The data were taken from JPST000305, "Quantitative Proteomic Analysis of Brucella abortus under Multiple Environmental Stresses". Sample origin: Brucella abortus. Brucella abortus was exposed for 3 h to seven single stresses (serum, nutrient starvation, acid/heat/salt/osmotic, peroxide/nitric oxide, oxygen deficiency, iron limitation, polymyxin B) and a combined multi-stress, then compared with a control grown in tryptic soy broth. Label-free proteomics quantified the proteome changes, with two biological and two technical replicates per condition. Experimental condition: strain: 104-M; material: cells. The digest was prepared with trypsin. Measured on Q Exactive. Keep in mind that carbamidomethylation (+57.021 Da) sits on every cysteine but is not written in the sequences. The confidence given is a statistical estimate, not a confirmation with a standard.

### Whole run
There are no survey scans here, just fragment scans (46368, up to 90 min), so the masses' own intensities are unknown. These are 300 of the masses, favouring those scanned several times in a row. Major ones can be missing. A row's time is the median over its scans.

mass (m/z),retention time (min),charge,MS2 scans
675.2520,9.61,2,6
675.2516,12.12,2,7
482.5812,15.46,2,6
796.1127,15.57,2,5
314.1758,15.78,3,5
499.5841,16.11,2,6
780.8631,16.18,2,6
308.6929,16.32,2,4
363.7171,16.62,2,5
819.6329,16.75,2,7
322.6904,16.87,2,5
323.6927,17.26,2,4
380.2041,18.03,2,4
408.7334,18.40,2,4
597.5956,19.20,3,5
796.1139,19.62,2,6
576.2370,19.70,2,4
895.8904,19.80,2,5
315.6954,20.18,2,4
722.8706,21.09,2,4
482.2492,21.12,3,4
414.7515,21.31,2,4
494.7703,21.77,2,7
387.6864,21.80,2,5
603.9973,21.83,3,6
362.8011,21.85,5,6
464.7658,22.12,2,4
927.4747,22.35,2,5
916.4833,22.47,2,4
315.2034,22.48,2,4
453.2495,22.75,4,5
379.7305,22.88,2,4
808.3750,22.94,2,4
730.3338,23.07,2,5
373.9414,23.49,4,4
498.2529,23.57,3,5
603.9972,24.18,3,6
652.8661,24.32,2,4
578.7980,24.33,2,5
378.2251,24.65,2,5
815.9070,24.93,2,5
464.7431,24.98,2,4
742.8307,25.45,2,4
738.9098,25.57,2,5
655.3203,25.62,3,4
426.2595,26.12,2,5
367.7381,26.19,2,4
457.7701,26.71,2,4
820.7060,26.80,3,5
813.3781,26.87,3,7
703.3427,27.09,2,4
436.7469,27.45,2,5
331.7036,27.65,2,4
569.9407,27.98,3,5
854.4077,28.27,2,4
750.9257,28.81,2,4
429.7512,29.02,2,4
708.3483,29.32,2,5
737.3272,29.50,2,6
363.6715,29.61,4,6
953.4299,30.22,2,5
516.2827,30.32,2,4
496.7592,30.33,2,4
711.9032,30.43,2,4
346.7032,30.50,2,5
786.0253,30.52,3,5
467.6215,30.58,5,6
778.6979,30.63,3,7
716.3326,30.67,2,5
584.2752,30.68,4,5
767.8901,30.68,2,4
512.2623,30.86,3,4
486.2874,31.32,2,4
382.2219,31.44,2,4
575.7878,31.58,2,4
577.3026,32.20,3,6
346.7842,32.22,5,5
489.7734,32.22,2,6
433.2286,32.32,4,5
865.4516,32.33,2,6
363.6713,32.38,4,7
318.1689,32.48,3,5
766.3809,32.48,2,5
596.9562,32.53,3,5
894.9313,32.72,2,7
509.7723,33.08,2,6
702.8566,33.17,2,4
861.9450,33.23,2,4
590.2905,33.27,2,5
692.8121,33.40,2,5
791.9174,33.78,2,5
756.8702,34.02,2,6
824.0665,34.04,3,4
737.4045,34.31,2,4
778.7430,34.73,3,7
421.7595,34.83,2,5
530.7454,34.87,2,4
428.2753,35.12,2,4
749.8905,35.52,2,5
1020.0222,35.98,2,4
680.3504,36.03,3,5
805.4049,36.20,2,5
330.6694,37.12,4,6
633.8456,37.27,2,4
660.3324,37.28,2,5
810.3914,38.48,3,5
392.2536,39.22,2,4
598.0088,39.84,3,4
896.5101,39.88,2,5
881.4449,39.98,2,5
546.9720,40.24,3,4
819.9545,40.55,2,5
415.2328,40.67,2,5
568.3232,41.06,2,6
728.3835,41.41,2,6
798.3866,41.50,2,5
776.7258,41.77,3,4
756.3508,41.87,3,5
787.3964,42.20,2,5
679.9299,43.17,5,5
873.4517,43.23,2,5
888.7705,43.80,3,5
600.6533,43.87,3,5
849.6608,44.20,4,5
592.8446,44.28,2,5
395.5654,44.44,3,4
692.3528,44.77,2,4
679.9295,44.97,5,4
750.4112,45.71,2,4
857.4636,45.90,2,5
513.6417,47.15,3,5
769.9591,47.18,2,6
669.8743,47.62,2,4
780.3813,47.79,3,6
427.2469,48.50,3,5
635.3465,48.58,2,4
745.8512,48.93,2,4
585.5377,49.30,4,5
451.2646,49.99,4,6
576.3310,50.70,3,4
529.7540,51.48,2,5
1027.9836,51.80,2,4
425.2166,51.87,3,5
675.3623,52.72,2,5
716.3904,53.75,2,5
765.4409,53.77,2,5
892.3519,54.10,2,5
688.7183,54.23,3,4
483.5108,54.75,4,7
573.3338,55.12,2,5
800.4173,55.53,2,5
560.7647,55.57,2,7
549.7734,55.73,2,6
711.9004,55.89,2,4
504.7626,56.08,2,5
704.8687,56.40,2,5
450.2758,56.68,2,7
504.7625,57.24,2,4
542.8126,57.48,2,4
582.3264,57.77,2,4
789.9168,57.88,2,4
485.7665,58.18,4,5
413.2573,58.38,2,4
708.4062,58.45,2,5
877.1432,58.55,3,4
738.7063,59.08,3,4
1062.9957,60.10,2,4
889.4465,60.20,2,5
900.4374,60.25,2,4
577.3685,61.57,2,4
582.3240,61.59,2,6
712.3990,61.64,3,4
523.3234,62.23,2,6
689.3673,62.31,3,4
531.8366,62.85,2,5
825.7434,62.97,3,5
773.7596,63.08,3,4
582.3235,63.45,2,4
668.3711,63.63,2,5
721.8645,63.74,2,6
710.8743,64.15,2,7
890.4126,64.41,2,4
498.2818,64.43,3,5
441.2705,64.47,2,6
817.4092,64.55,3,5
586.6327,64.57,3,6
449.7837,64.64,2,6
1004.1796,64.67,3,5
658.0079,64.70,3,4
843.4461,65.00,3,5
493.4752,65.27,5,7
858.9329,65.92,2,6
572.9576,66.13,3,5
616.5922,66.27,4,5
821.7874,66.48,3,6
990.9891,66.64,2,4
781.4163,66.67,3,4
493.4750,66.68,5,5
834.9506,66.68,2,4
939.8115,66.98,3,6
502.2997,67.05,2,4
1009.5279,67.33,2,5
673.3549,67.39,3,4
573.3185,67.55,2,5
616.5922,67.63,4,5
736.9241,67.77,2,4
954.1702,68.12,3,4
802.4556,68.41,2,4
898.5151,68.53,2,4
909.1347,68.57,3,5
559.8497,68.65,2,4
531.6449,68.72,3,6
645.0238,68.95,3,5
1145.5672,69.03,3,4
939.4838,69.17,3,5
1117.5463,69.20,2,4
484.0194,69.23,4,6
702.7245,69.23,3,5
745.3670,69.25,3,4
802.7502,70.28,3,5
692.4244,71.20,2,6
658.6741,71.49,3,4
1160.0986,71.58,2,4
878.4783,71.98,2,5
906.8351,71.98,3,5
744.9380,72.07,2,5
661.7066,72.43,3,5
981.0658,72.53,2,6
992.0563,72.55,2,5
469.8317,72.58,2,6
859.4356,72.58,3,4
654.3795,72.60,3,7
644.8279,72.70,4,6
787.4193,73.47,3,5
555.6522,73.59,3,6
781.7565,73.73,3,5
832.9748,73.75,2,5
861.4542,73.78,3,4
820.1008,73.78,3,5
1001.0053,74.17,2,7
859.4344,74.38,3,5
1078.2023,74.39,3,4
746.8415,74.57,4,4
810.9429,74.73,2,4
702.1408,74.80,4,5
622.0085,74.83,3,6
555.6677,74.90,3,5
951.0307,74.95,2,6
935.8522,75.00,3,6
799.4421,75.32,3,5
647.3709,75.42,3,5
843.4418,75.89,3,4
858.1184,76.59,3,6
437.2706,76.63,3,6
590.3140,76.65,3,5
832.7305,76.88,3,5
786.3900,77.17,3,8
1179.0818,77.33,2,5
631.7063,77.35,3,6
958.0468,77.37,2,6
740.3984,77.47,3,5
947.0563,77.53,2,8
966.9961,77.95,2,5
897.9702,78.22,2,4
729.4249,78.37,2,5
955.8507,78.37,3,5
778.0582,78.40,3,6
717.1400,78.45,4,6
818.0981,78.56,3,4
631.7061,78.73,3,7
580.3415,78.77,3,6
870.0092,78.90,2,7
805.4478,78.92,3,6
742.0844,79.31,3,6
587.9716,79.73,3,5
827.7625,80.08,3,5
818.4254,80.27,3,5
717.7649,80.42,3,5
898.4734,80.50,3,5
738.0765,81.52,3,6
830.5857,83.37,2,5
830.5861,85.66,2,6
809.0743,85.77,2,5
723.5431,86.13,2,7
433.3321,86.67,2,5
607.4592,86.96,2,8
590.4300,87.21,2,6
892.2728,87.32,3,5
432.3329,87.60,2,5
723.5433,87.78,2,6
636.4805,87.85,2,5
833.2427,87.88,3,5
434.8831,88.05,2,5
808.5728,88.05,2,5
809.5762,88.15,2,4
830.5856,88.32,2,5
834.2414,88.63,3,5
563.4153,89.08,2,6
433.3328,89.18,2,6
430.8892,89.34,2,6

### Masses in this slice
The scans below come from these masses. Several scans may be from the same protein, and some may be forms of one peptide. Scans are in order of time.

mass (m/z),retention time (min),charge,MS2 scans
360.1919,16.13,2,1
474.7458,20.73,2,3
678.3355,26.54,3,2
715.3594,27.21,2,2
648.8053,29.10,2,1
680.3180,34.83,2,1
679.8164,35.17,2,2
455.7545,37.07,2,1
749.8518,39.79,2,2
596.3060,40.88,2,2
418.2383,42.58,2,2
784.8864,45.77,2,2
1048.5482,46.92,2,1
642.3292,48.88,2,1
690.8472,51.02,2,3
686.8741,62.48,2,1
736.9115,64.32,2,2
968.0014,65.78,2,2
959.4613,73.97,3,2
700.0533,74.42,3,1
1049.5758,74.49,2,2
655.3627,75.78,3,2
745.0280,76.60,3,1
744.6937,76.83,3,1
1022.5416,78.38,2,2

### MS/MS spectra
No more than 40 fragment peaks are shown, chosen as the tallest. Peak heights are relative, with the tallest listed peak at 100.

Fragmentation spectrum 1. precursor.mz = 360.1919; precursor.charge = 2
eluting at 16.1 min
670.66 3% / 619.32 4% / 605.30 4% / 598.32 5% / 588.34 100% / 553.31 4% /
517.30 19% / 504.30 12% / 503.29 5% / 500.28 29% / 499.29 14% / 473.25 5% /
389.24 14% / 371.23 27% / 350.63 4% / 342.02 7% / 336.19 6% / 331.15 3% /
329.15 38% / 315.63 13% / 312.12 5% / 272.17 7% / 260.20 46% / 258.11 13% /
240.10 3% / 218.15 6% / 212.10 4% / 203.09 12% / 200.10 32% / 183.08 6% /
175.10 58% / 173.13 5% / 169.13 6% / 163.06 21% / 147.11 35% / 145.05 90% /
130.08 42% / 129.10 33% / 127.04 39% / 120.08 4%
Best match: none found

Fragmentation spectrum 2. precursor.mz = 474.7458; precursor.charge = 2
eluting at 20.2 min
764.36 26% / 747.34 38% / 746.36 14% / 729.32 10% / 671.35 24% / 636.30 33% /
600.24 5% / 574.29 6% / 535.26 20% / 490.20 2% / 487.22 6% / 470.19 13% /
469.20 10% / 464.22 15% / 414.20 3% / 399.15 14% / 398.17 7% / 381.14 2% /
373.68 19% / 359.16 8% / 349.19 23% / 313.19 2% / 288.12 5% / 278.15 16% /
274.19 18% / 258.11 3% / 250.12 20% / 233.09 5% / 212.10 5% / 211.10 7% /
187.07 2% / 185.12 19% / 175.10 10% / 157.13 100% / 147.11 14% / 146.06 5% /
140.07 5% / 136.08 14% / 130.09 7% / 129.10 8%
Best match: AIQTADAMK, 99%
Fragment ions:
129.10: y1-H2O
130.09: y1-NH3
147.11: y1
157.13: a2
187.07: int AD
258.11: int ADA
278.15: y2
288.12: int TAD
313.19: b3
349.19: y3
359.16: int TADA
373.68: y7-H2O++
464.22: y4
535.26: y5
636.30: y6
746.36: y7-H2O
747.34: y7-NH3
764.36: y7

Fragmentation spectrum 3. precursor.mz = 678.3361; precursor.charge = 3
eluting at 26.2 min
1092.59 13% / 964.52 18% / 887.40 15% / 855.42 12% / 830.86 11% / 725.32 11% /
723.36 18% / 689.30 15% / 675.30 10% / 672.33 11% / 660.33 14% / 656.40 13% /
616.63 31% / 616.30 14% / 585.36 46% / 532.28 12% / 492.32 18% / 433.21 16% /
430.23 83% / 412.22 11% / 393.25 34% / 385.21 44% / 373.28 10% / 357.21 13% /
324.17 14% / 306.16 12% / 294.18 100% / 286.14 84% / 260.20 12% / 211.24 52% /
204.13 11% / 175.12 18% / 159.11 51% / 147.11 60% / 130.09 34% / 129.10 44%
Best match: SVHTYHSEGAGGGHAPDLLK, 90%
Fragment ions:
129.10: y1-H2O
130.09: y1-NH3
147.11: y1
159.11: a2
260.20: y2
306.16: b3-H2O
324.17: b3
373.28: y3
585.36: y5
616.30: y18+++
616.63: y18+++ 13C
656.40: y6
672.33: prec-H2O+++
689.30: b14++
723.36: y15++
830.86: b17++
855.42: y17++
887.40: b18++
964.52: y10
1092.59: y12

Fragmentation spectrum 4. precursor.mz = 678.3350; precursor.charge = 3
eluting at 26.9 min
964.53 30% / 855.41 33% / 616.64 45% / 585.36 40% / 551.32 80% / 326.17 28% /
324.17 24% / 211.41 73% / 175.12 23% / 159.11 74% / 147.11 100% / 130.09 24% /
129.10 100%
Same precursor as scan 3. Recurring here: scan 3's b3, y1, y5, y10 and y17++.
Best match: SVHTYHSEGAGGGHAPDLLK, 60%
Fragment ions:
129.10: y1-H2O
130.09: y1-NH3
147.11: y1
159.11: a2
324.17: b3
326.17: int PDL
585.36: y5
855.41: y17++
964.53: y10

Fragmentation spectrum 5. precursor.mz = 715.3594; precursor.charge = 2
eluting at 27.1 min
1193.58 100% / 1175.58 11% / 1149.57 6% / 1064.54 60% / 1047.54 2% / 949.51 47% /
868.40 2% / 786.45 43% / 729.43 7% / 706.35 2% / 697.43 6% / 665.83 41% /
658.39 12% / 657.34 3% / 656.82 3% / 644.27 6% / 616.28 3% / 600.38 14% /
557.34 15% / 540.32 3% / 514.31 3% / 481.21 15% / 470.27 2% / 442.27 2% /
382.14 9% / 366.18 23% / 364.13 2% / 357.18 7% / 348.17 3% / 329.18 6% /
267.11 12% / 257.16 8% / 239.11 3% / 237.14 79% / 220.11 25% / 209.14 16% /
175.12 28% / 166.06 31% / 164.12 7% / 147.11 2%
Best match: VHEDYGATPATIR, 99%
Fragment ions:
175.12: y1
209.14: a2
237.14: b2
239.11: int HE-CO
267.11: int HE
348.17: b3-H2O
366.18: b3
382.14: int HED
481.21: b4
540.32: y5-NH3
557.34: y5
616.28: a5
644.27: b5
656.82: y12-H2O++
658.39: y6
665.83: y12++
706.35: prec-H2O++
729.43: y7
786.45: y8
949.51: y9
1064.54: y10
1175.58: y11-H2O
1193.58: y11

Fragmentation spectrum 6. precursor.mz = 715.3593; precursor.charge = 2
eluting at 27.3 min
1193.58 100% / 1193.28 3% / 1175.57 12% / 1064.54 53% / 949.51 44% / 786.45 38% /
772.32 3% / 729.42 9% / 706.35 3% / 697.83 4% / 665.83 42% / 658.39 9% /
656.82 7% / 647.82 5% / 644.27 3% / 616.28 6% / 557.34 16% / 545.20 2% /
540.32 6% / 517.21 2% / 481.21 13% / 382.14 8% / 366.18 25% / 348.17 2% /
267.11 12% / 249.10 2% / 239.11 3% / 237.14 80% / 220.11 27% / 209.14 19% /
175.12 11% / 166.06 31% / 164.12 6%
Same precursor as scan 5 and at about the same time. The peaks in common include that scan's y5, y6, y7, y8, y9, y10, y11 and y12++.
Best match: VHEDYGATPATIR, 99%
Fragment ions:
175.12: y1
209.14: a2
237.14: b2
239.11: int HE-CO
249.10: int HE-H2O
267.11: int HE
348.17: b3-H2O
366.18: b3
382.14: int HED
481.21: b4
540.32: y5-NH3
545.20: int HEDY
557.34: y5
616.28: a5
644.27: b5
656.82: y12-H2O++
658.39: y6
665.83: y12++
706.35: prec-H2O++
729.42: y7
772.32: b7
786.45: y8
949.51: y9
1064.54: y10
1175.57: y11-H2O
1193.58: y11

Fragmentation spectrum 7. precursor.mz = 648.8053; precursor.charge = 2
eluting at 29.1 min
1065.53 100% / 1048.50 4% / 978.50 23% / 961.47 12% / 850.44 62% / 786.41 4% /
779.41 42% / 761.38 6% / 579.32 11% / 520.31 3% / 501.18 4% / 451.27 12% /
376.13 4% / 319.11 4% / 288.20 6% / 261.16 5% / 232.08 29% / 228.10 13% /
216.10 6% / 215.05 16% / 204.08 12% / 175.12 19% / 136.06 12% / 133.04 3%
Best match: ACSQAEAQYLR, 99%
Fragment ions:
133.04: Imm-C(cam)
175.12: y1
204.08: a2
216.10: int SQ
232.08: b2
288.20: y2
319.11: b3
376.13: int CSQ
451.27: y3
501.18: b5-NH3
579.32: y4
779.41: y6
850.44: y7
961.47: y8-NH3
978.50: y8
1065.53: y9

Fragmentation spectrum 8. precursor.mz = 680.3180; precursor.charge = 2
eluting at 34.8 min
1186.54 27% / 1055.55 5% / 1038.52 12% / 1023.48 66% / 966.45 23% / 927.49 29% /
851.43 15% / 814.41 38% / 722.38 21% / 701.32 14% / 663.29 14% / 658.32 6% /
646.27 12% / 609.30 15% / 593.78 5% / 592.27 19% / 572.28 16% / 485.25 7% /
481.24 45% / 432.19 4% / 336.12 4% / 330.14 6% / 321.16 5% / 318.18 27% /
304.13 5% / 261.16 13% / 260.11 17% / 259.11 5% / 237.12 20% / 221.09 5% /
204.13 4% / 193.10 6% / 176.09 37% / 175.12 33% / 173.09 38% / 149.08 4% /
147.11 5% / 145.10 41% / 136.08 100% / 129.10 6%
Best match: ATYGDELQYGGGK with an M+1 precursor, 99%
Fragment ions:
129.10: y1-H2O
136.08: Imm-Y
145.10: a2
147.11: y1
173.09: b2
193.10: int YG-CO
204.13: y2
221.09: int YG
261.16: y3
318.18: y4
336.12: int YGD
481.24: y5
592.27: y6-NH3
609.30: y6
722.38: y7
851.43: y8
966.45: y9
1023.48: y10
1186.54: y11

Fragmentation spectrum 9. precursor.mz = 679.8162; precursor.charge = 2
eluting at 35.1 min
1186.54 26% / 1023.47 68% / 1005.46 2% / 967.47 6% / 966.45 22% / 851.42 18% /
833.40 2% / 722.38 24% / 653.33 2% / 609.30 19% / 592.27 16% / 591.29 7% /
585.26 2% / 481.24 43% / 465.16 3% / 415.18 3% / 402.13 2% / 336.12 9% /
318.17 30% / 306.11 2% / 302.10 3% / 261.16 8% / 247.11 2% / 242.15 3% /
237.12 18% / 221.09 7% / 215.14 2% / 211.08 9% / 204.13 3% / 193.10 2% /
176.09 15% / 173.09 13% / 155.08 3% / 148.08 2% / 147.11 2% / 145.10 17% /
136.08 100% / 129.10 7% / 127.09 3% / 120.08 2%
Best match: ATYGDELQYGGGK, 99%
Fragment ions:
129.10: y1-H2O
136.08: Imm-Y
145.10: a2
147.11: y1
155.08: b2-H2O
173.09: b2
193.10: int YG-CO
204.13: y2
221.09: int YG
242.15: int LQ
261.16: y3
302.10: int GDE
318.17: y4
336.12: int YGD
415.18: int GDEL
465.16: int YGDE
481.24: y5
585.26: y11-NH3++
592.27: y6-NH3
609.30: y6
722.38: y7
833.40: y8-H2O
851.42: y8
966.45: y9
1005.46: y10-H2O
1023.47: y10
1186.54: y11

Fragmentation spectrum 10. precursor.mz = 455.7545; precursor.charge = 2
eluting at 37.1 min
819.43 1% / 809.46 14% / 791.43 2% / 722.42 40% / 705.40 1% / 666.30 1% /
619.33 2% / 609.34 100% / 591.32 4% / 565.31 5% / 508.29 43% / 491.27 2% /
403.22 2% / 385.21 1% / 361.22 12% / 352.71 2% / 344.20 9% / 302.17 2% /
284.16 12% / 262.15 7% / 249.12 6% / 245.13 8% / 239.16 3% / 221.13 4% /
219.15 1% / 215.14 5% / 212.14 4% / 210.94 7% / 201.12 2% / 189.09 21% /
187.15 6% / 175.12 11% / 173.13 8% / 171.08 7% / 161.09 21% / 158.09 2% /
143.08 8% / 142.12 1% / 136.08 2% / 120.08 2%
Best match: TSITFVSR, 99%
Fragment ions:
120.08: Imm-F
158.09: y1-NH3
161.09: a2
171.08: b2-H2O
173.13: int SI-CO
175.12: y1
187.15: int IT-CO
189.09: b2
201.12: int SI
215.14: int IT
221.13: int TF-CO
245.13: y2-NH3
249.12: int TF
262.15: y2
284.16: b3-H2O
302.17: b3
344.20: y3-NH3
352.71: y6-H2O++
361.22: y3
385.21: b4-H2O
403.22: b4
491.27: y4-NH3
508.29: y4
591.32: y5-H2O
609.34: y5
705.40: y6-NH3
722.42: y6
809.46: y7

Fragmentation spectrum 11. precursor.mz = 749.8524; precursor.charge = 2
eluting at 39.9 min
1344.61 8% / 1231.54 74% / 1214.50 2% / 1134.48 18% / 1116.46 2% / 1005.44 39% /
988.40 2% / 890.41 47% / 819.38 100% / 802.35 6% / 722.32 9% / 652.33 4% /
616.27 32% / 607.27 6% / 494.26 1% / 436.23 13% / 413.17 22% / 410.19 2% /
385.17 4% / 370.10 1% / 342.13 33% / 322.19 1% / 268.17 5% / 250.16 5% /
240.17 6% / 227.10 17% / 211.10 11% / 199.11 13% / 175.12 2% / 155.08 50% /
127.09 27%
Best match: GPLPEDAPGNDNFR, 99%
Fragment ions:
127.09: a2
155.08: b2
175.12: y1
199.11: int PE-CO
227.10: int PE
240.17: a3
250.16: b3-H2O
268.17: b3
322.19: y2
342.13: int PED
410.19: y7++
413.17: int PEDA
436.23: y3
494.26: b5
607.27: y11-H2O++
616.27: y11++
722.32: y6
802.35: y7-NH3
819.38: y7
890.41: y8
988.40: y9-NH3
1005.44: y9
1134.48: y10
1214.50: y11-NH3
1231.54: y11
1344.61: y12

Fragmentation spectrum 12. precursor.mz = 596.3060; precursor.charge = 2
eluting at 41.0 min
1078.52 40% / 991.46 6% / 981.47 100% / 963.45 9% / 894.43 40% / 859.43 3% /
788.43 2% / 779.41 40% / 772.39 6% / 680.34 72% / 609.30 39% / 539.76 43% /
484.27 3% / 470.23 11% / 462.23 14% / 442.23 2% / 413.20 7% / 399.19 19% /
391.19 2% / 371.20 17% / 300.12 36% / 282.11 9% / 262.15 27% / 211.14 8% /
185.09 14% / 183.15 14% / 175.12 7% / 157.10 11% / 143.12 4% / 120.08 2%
Best match: IPSDVAFAESR, 99%
Fragment ions:
120.08: Imm-F
157.10: int PS-CO
175.12: y1
183.15: a2
185.09: int PS
211.14: b2
262.15: y2
282.11: int PSD-H2O
300.12: int PSD
391.19: y3
399.19: int PSDV
413.20: b4
462.23: y4
470.23: int PSDVA
539.76: y10++
609.30: y5
680.34: y6
779.41: y7
894.43: y8
963.45: y9-H2O
981.47: y9
1078.52: y10

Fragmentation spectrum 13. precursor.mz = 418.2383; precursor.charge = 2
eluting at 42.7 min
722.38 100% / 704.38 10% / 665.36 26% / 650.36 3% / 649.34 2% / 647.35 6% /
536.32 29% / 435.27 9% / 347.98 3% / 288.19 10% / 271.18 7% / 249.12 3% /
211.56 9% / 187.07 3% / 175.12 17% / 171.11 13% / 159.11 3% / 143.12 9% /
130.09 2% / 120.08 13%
Best match: LGETFLR, 99%
Fragment ions:
120.08: Imm-F
143.12: a2
171.11: b2
175.12: y1
187.07: int GE
249.12: int TF
271.18: y2-NH3
435.27: y3
536.32: y4
647.35: y5-H2O
665.36: y5
704.38: y6-H2O
722.38: y6

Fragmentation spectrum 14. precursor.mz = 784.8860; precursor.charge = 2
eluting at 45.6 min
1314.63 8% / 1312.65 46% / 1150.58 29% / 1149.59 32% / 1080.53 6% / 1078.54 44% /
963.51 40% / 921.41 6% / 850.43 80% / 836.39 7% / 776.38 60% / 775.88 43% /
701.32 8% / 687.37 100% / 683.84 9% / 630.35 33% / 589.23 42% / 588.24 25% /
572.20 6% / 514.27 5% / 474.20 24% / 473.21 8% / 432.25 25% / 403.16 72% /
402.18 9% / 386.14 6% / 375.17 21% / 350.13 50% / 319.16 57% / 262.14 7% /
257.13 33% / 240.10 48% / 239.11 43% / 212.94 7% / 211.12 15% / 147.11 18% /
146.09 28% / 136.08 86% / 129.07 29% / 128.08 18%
Best match: QQYADLYGPTIGDK, 99%
Fragment ions:
136.08: Imm-Y
147.11: y1
239.11: b2-H2O
240.10: b2-NH3
257.13: b2
262.14: y2
319.16: y3
350.13: int YAD
402.18: b3-H2O
403.16: b3-NH3
432.25: y4
473.21: b4-H2O
474.20: b4-NH3
588.24: b5-H2O
589.23: b5-NH3
630.35: y6
687.37: y7
701.32: b6-H2O
775.88: prec-H2O++
776.38: prec-NH3++
850.43: y8
921.41: b8-H2O
963.51: y9
1078.54: y10
1149.59: y11
1312.65: y12

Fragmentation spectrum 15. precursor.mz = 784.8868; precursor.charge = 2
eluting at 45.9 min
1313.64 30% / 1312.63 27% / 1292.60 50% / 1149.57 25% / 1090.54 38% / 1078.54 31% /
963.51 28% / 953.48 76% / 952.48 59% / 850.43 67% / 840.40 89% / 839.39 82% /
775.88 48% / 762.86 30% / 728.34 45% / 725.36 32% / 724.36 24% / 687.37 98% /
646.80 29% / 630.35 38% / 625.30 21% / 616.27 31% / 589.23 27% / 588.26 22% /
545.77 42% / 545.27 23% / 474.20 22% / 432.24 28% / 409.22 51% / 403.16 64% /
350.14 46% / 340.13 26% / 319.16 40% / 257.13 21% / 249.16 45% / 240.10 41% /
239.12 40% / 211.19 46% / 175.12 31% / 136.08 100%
Same precursor as scan 14 and at about the same time. The peaks in common include scan 14's y4, y6, y7, y8, y9, y10, y11 and y12.
Best match: QQYADLYGPTIGDK, 99%
Fragment ions:
136.08: Imm-Y
239.12: b2-H2O
240.10: b2-NH3
257.13: b2
319.16: y3
350.14: int YAD
403.16: b3-NH3
432.24: y4
474.20: b4-NH3
589.23: b5-NH3
630.35: y6
687.37: y7
775.88: prec-H2O++
850.43: y8
963.51: y9
1078.54: y10
1149.57: y11
1312.63: y12
1313.64: y12 13C

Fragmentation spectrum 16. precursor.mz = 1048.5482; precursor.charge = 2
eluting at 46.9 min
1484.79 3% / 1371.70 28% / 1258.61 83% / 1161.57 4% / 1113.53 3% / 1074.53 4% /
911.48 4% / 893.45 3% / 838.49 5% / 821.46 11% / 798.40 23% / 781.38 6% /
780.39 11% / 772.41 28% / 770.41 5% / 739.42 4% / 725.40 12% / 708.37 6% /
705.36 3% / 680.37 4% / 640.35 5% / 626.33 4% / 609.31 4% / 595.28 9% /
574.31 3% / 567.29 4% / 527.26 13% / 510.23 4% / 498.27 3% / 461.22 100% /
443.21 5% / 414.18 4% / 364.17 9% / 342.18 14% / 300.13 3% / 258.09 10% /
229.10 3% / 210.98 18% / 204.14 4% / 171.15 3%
Best match: VVGQNNILPSSTNPTLPCGK, 99%
Fragment ions:
171.15: a2
204.14: y2
229.10: int NN
258.09: int PC
342.18: int NNI
364.17: y3
414.18: int GQNN
443.21: y4-H2O
461.22: y4
498.27: b5
574.31: y5
595.28: b6-NH3
708.37: b7-NH3
725.40: b7
772.41: y7
821.46: b8-NH3
838.49: b8
1074.53: y10
1161.57: y11
1258.61: y12
1371.70: y13
1484.79: y14

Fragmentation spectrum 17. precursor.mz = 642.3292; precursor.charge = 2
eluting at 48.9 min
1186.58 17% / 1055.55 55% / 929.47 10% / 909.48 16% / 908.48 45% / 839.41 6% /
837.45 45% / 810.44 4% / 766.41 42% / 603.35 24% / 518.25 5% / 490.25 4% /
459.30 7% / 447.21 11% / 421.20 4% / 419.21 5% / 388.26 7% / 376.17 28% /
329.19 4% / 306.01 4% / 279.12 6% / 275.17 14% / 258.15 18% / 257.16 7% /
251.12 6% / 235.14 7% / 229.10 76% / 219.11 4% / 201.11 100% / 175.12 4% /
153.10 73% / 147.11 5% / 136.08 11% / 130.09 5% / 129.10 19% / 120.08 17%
Best match: PMFAAYGSALQK, 99%
Fragment ions:
120.08: Imm-F
129.10: y1-H2O
130.09: y1-NH3
136.08: Imm-Y
147.11: y1
201.11: a2
219.11: int FA
229.10: b2
251.12: int MF-CO
257.16: y2-H2O
258.15: y2-NH3
275.17: y2
279.12: int MF
329.19: int GSAL
376.17: b3
388.26: y3
419.21: a4
447.21: b4
459.30: y4
490.25: a5
518.25: b5
603.35: y6
766.41: y7
837.45: y8
908.48: y9
1055.55: y10
1186.58: y11

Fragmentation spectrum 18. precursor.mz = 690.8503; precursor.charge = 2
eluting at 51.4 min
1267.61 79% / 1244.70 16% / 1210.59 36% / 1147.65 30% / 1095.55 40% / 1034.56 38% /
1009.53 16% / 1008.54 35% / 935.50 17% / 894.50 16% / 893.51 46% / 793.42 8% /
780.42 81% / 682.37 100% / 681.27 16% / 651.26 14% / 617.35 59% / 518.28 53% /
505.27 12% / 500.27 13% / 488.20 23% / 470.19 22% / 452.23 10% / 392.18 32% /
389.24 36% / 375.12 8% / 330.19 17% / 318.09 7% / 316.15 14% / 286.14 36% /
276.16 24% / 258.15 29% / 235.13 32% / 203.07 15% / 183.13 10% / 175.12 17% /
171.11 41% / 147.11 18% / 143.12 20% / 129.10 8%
Best match: LGDSDLYVEIEK, 99%
Fragment ions:
129.10: y1-H2O
143.12: a2
147.11: y1
171.11: b2
203.07: int DS
258.15: a3
276.16: y2
286.14: b3
316.15: int SDL
318.09: int DSD
375.12: int GDSD
389.24: y3
392.18: int DLY
470.19: b5-H2O
488.20: b5
500.27: y4-H2O
505.27: int LYVE
518.28: y4
617.35: y5
780.42: y6
893.51: y7
1008.54: y8
1095.55: y9
1210.59: y10
1267.61: y11
Another precursor seems to contribute: HPLVAAIVGAYDR, 2+, precursor 691.38. Ions: y1 175.12, y7 793.42, y9 935.50, y10 1034.56, y11 1147.65, y12 1244.70

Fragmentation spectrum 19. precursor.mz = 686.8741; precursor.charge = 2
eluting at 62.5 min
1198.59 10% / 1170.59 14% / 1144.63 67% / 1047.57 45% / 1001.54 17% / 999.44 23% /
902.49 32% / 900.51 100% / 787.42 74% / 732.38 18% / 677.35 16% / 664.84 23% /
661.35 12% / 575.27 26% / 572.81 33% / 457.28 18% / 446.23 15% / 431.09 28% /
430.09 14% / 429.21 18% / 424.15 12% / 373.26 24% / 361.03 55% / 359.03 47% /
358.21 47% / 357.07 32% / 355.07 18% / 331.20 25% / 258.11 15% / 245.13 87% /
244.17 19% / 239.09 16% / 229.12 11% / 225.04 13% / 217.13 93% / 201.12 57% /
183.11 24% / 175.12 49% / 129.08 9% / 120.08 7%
Best match: EVPFLVIEDSPK, 99%
Fragment ions:
120.08: Imm-F
201.12: a2
229.12: b2
244.17: y2
331.20: y3
358.21: int PFL
446.23: y4
457.28: int VPFL
572.81: y10++
575.27: y5
787.42: y7
900.51: y8
1047.57: y9
1144.63: y10

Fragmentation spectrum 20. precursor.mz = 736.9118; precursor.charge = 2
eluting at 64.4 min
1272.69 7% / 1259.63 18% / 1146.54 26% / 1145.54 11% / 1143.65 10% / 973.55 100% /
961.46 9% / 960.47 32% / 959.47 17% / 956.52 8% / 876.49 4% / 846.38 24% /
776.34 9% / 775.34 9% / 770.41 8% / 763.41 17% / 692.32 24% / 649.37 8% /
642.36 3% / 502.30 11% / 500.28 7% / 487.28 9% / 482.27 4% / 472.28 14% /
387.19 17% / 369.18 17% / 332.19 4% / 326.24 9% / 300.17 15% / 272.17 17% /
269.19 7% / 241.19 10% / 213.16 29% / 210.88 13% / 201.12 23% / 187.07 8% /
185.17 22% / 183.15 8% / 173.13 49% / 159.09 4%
Best match: SIEGLPINFGIQGK, 99%
Fragment ions:
173.13: a2
187.07: int EG
201.12: b2
332.19: y3
369.18: b4-H2O
387.19: b4
482.27: b5-H2O
487.28: y9++
502.30: y5
642.36: int PINFGI
649.37: y6
763.41: y7
876.49: y8
956.52: y9-NH3
973.55: y9
1143.65: y11
1272.69: y12
Another precursor seems to contribute: IVIWLACDEVPR, 2+, precursor 735.89. Ions: b2 213.16, y2 272.17, b3 326.24, y4 500.28, y6 775.34, y7 846.38, y8 959.47, y9 1145.54

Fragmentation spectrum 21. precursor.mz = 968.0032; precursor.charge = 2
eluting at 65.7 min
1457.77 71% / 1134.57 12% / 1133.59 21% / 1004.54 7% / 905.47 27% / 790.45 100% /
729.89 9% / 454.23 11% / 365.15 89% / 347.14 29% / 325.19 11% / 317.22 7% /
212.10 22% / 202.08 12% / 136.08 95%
Best match: NSYLPNIEVDPQTFAVK, 99%
Fragment ions:
136.08: Imm-Y
202.08: b2
212.10: int PN
317.22: y3
325.19: int LPN
347.14: b3-H2O
365.15: b3
790.45: y7
905.47: y8
1004.54: y9
1133.59: y10
1457.77: y13

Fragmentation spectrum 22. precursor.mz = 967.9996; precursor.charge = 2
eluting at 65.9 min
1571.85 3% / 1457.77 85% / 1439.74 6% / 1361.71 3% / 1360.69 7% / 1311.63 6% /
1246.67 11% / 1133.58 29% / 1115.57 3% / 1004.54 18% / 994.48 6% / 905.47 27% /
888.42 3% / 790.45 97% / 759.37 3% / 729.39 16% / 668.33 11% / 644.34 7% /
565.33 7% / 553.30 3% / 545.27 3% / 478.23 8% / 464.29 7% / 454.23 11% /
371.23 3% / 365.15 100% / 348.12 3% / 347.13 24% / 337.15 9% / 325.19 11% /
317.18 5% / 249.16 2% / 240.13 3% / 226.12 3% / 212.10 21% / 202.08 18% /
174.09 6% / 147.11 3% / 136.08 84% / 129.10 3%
Same precursor as scan 21 and at about the same time. Recurring here: scan 21's b2, b3, y7, y8, y9, y10 and y13.
Best match: NSYLPNIEVDPQTFAVK, 99%
Fragment ions:
129.10: y1-H2O
136.08: Imm-Y
147.11: y1
174.09: a2
202.08: b2
212.10: int PN
226.12: int PQ
325.19: int LPN
337.15: a3
347.13: b3-H2O
348.12: b3-NH3
365.15: b3
454.23: int PNIE
464.29: y4
478.23: b4
545.27: int PQTFA
553.30: int PNIEV
565.33: y5
644.34: int PQTFAV
668.33: int PNIEVD
729.39: y13++
790.45: y7
905.47: y8
1004.54: y9
1115.57: y10-H2O
1133.58: y10
1246.67: y11
1360.69: y12
1439.74: y13-H2O
1457.77: y13

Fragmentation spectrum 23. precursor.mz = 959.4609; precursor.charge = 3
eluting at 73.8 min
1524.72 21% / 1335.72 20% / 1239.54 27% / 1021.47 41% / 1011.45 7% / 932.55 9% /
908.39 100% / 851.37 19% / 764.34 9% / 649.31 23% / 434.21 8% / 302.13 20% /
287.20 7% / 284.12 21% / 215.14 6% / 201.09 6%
Best match: AETIVAESVLHDMGAISMIGSDSQAMGR, 90%
Fragment ions:
201.09: b2
215.14: int TI
284.12: b3-H2O
302.13: b3
434.21: y4
649.31: y6
764.34: y7
851.37: y8
908.39: y9
1021.47: y10
1239.54: y12
1524.72: b15

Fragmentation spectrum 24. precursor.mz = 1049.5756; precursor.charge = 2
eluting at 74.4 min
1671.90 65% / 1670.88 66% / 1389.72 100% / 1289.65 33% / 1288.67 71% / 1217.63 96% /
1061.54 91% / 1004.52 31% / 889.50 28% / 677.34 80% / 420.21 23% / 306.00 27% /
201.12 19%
Best match: VTINPALTAGVGDVIGSIESGK, 90%
Fragment ions:
201.12: b2
420.21: y4
677.34: y7
889.50: y9
1004.52: y10
1061.54: y11
1217.63: y13
1288.67: y14
1389.72: y15
1670.88: y18

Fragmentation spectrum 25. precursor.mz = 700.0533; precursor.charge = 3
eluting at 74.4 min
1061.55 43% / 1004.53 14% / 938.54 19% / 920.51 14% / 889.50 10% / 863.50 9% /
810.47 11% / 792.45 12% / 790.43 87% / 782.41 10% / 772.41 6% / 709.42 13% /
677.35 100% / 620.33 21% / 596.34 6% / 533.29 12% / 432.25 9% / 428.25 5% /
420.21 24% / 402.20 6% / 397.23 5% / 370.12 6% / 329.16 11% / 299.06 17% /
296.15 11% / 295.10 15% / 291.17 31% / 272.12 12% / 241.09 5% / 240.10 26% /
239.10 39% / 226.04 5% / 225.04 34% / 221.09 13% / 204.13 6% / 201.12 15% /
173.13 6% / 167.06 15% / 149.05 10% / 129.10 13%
Same neutral mass as scan 24, at another charge and at about the same time. The peaks in common include that scan's b2, y4, y7, y9, y10 and y11.
Best match: VTINPALTAGVGDVIGSIESGK, 99%
Fragment ions:
129.10: y1-H2O
173.13: a2
201.12: b2
204.13: y2
272.12: int VGD
291.17: y3
402.20: y4-H2O
420.21: y4
428.25: b4
533.29: y5
596.34: b6
620.33: y6
677.35: y7
709.42: b7
772.41: y8-H2O
790.43: y8
792.45: b8-H2O
810.47: b8
863.50: b9-H2O
889.50: y9
920.51: b10-H2O
938.54: b10
1004.53: y10
1061.55: y11

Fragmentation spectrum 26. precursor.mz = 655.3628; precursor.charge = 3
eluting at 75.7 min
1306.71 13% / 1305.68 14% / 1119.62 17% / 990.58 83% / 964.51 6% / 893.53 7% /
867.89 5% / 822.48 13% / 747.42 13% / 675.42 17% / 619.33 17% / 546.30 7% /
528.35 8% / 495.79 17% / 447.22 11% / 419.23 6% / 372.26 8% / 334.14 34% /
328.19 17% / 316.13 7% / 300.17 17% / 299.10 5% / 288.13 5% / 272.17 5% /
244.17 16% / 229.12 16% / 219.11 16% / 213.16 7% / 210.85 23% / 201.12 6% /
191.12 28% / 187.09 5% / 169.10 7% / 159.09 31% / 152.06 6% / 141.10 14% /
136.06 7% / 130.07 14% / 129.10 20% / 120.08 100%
Best match: FADLVLWEPAFFGVKPK, 99%
Fragment ions:
120.08: Imm-F
129.10: y1-H2O
141.10: int PA-CO
159.09: Imm-W
169.10: int PA
191.12: a2
201.12: int DL-CO
213.16: int LV
219.11: b2
229.12: int DL
244.17: y2
316.13: b3-H2O
328.19: int DLV
334.14: b3
372.26: y3
419.23: a4
447.22: b4
495.79: y9++
528.35: y5
546.30: b5
619.33: int PAFFGV
675.42: y6
822.48: y7
893.53: y8
990.58: y9
1119.62: y10
1305.68: y11

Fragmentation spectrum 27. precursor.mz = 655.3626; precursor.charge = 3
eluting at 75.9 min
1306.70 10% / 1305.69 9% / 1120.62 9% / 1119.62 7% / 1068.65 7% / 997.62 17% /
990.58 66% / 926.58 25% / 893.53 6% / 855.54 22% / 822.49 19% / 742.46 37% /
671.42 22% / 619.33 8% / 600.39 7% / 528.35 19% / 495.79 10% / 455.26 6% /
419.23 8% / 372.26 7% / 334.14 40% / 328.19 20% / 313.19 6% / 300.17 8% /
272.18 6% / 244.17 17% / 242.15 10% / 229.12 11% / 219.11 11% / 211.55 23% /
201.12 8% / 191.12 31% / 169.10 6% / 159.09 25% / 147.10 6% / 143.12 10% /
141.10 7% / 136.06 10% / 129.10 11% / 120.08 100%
The same precursor as scan 26 and at about the same time. Recurring here: scan 26's y3, y5, y7, y8, y9, y9++, y10 and y11.
Best match: FADLVLWEPAFFGVKPK, 99%
Fragment ions:
120.08: Imm-F
129.10: y1-H2O
141.10: int PA-CO
159.09: Imm-W
169.10: int PA
191.12: a2
201.12: int DL-CO
219.11: b2
229.12: int DL
244.17: y2
328.19: int DLV
334.14: b3
372.26: y3
495.79: y9++
528.35: y5
619.33: int PAFFGV
822.49: y7
893.53: y8
990.58: y9
1119.62: y10
1120.62: y10 13C
1305.69: y11
1306.70: y11 13C
Another precursor seems to contribute: GIAAAALAALLQAR, 2+, precursor 655.40. Ions: b3 242.15, b4 313.19, y5 600.39, y6 671.42, y7 742.46, y8 855.54, y9 926.58, y10 997.62, y11 1068.65

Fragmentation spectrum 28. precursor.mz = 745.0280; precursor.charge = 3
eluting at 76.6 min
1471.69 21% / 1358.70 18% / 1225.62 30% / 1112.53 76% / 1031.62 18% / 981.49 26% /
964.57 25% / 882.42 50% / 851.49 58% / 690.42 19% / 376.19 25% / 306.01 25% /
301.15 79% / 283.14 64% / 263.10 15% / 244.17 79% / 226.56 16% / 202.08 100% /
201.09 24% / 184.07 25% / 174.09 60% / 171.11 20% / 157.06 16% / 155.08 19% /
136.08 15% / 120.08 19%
Best match: NSVAELFDMIMVCHNLNPK with an M+1 precursor, 90%
Fragment ions:
120.08: Imm-F
171.11: int VA
174.09: a2
184.07: b2-H2O
201.09: int AE
202.08: b2
244.17: y2
263.10: int FD
283.14: b3-H2O
301.15: b3
376.19: int LFD
882.42: y7
981.49: y8
1112.53: y9
1225.62: y10
1471.69: y12

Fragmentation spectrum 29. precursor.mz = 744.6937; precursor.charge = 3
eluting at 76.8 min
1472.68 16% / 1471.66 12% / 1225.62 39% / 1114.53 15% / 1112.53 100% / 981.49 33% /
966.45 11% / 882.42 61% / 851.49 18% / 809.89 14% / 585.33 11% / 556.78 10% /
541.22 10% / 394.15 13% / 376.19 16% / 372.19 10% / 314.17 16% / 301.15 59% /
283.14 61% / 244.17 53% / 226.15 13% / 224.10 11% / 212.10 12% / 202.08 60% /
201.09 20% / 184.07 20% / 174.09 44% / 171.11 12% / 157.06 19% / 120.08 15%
Best match: NSVAELFDMIMVCHNLNPK, 99%
Fragment ions:
120.08: Imm-F
171.11: int VA
174.09: a2
184.07: b2-H2O
201.09: int AE
202.08: b2
212.10: int NP
226.15: y2-H2O
244.17: y2
283.14: b3-H2O
301.15: b3
314.17: int AEL
372.19: b4
376.19: int LFD
394.15: int FDM
556.78: y9++
585.33: y5
809.89: y13++
882.42: y7
966.45: y16++
981.49: y8
1112.53: y9
1225.62: y10
1471.66: y12

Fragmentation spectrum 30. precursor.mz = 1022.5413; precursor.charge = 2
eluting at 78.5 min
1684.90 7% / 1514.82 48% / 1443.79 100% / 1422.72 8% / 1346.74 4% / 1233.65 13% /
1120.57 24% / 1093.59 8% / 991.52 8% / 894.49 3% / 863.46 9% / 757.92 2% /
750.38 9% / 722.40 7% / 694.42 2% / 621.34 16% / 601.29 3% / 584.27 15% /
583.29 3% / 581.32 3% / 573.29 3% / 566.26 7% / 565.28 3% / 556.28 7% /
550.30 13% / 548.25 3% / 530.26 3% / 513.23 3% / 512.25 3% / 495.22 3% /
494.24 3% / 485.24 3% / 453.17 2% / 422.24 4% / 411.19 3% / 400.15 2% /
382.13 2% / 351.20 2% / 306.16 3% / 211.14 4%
Best match: GNSTGIAPLIEQLEAGAAGFK, 99%
Fragment ions:
211.14: int PL
351.20: y3
400.15: b5-NH3
422.24: y4
512.25: b6-H2O
513.23: b6-NH3
530.26: b6
550.30: y6
583.29: b7-H2O
584.27: b7-NH3
601.29: b7
621.34: y7
694.42: int PLIEQL
722.40: y14++
750.38: y8
757.92: y15++
863.46: y9
991.52: y10
1120.57: y11
1233.65: y12
1346.74: y13
1443.79: y14
1514.82: y15

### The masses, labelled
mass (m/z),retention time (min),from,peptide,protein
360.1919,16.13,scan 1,not assigned,-
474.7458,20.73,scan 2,AIQTADAMK,ureC2
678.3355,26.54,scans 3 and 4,SVHTYHSEGAGGGHAPDLLK,ureC2
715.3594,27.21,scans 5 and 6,VHEDYGATPATIR,ureC2
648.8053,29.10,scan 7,ACSQAEAQYLR,Potassium efflux system family protein (Q57CH5)
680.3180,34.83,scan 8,ATYGDELQYGGGK with an M+1 precursor,ureC2
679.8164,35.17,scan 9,ATYGDELQYGGGK,ureC2
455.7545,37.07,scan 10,TSITFVSR,ureC2
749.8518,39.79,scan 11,GPLPEDAPGNDNFR,ureC2
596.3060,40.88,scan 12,IPSDVAFAESR,ureC2
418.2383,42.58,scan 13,LGETFLR,ureC2
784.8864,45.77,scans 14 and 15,QQYADLYGPTIGDK,ureC2
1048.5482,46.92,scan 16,VVGQNNILPSSTNPTLPCGK,ureC2
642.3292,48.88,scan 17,PMFAAYGSALQK,ureC2
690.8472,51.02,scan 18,LGDSDLYVEIEK,ureC2
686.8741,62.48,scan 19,EVPFLVIEDSPK,Potassium efflux system family protein (Q57CH5)
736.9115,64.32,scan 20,SIEGLPINFGIQGK,ureC2
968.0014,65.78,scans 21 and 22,NSYLPNIEVDPQTFAVK,ureC2
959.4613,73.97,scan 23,AETIVAESVLHDMGAISMIGSDSQAMGR,ureC2
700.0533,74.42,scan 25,VTINPALTAGVGDVIGSIESGK,ureC2
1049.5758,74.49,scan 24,VTINPALTAGVGDVIGSIESGK,ureC2
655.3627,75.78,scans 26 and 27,FADLVLWEPAFFGVKPK,ureC2
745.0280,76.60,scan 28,NSVAELFDMIMVCHNLNPK with an M+1 precursor,ureC2
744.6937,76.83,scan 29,NSVAELFDMIMVCHNLNPK,ureC2
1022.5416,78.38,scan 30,GNSTGIAPLIEQLEAGAAGFK,ureC2

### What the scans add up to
- Scans 2, 3, 5, 6, 8, 9, 10, 11, 12, 13, 14, 15, 16, 17, 18, 20, 21, 22, 23, 24, 25, 26, 27, 28, 29 and 30: 19 peptides of Urease subunit alpha 2 (ureC2, Q57CE8). These scans cover residues 7-20, 23-34, 38-50, 189-236, 273-342, 345-388, 392-405, 413-451, 481-500 and 534-550 of its 573 residues. Scan 4 may belong here too.
- Scans 7 and 19: 2 peptides of Potassium efflux system family protein (BruAb1_1325, Q57CH5). These scans cover residues 459-470 and 534-544 of its 619 residues.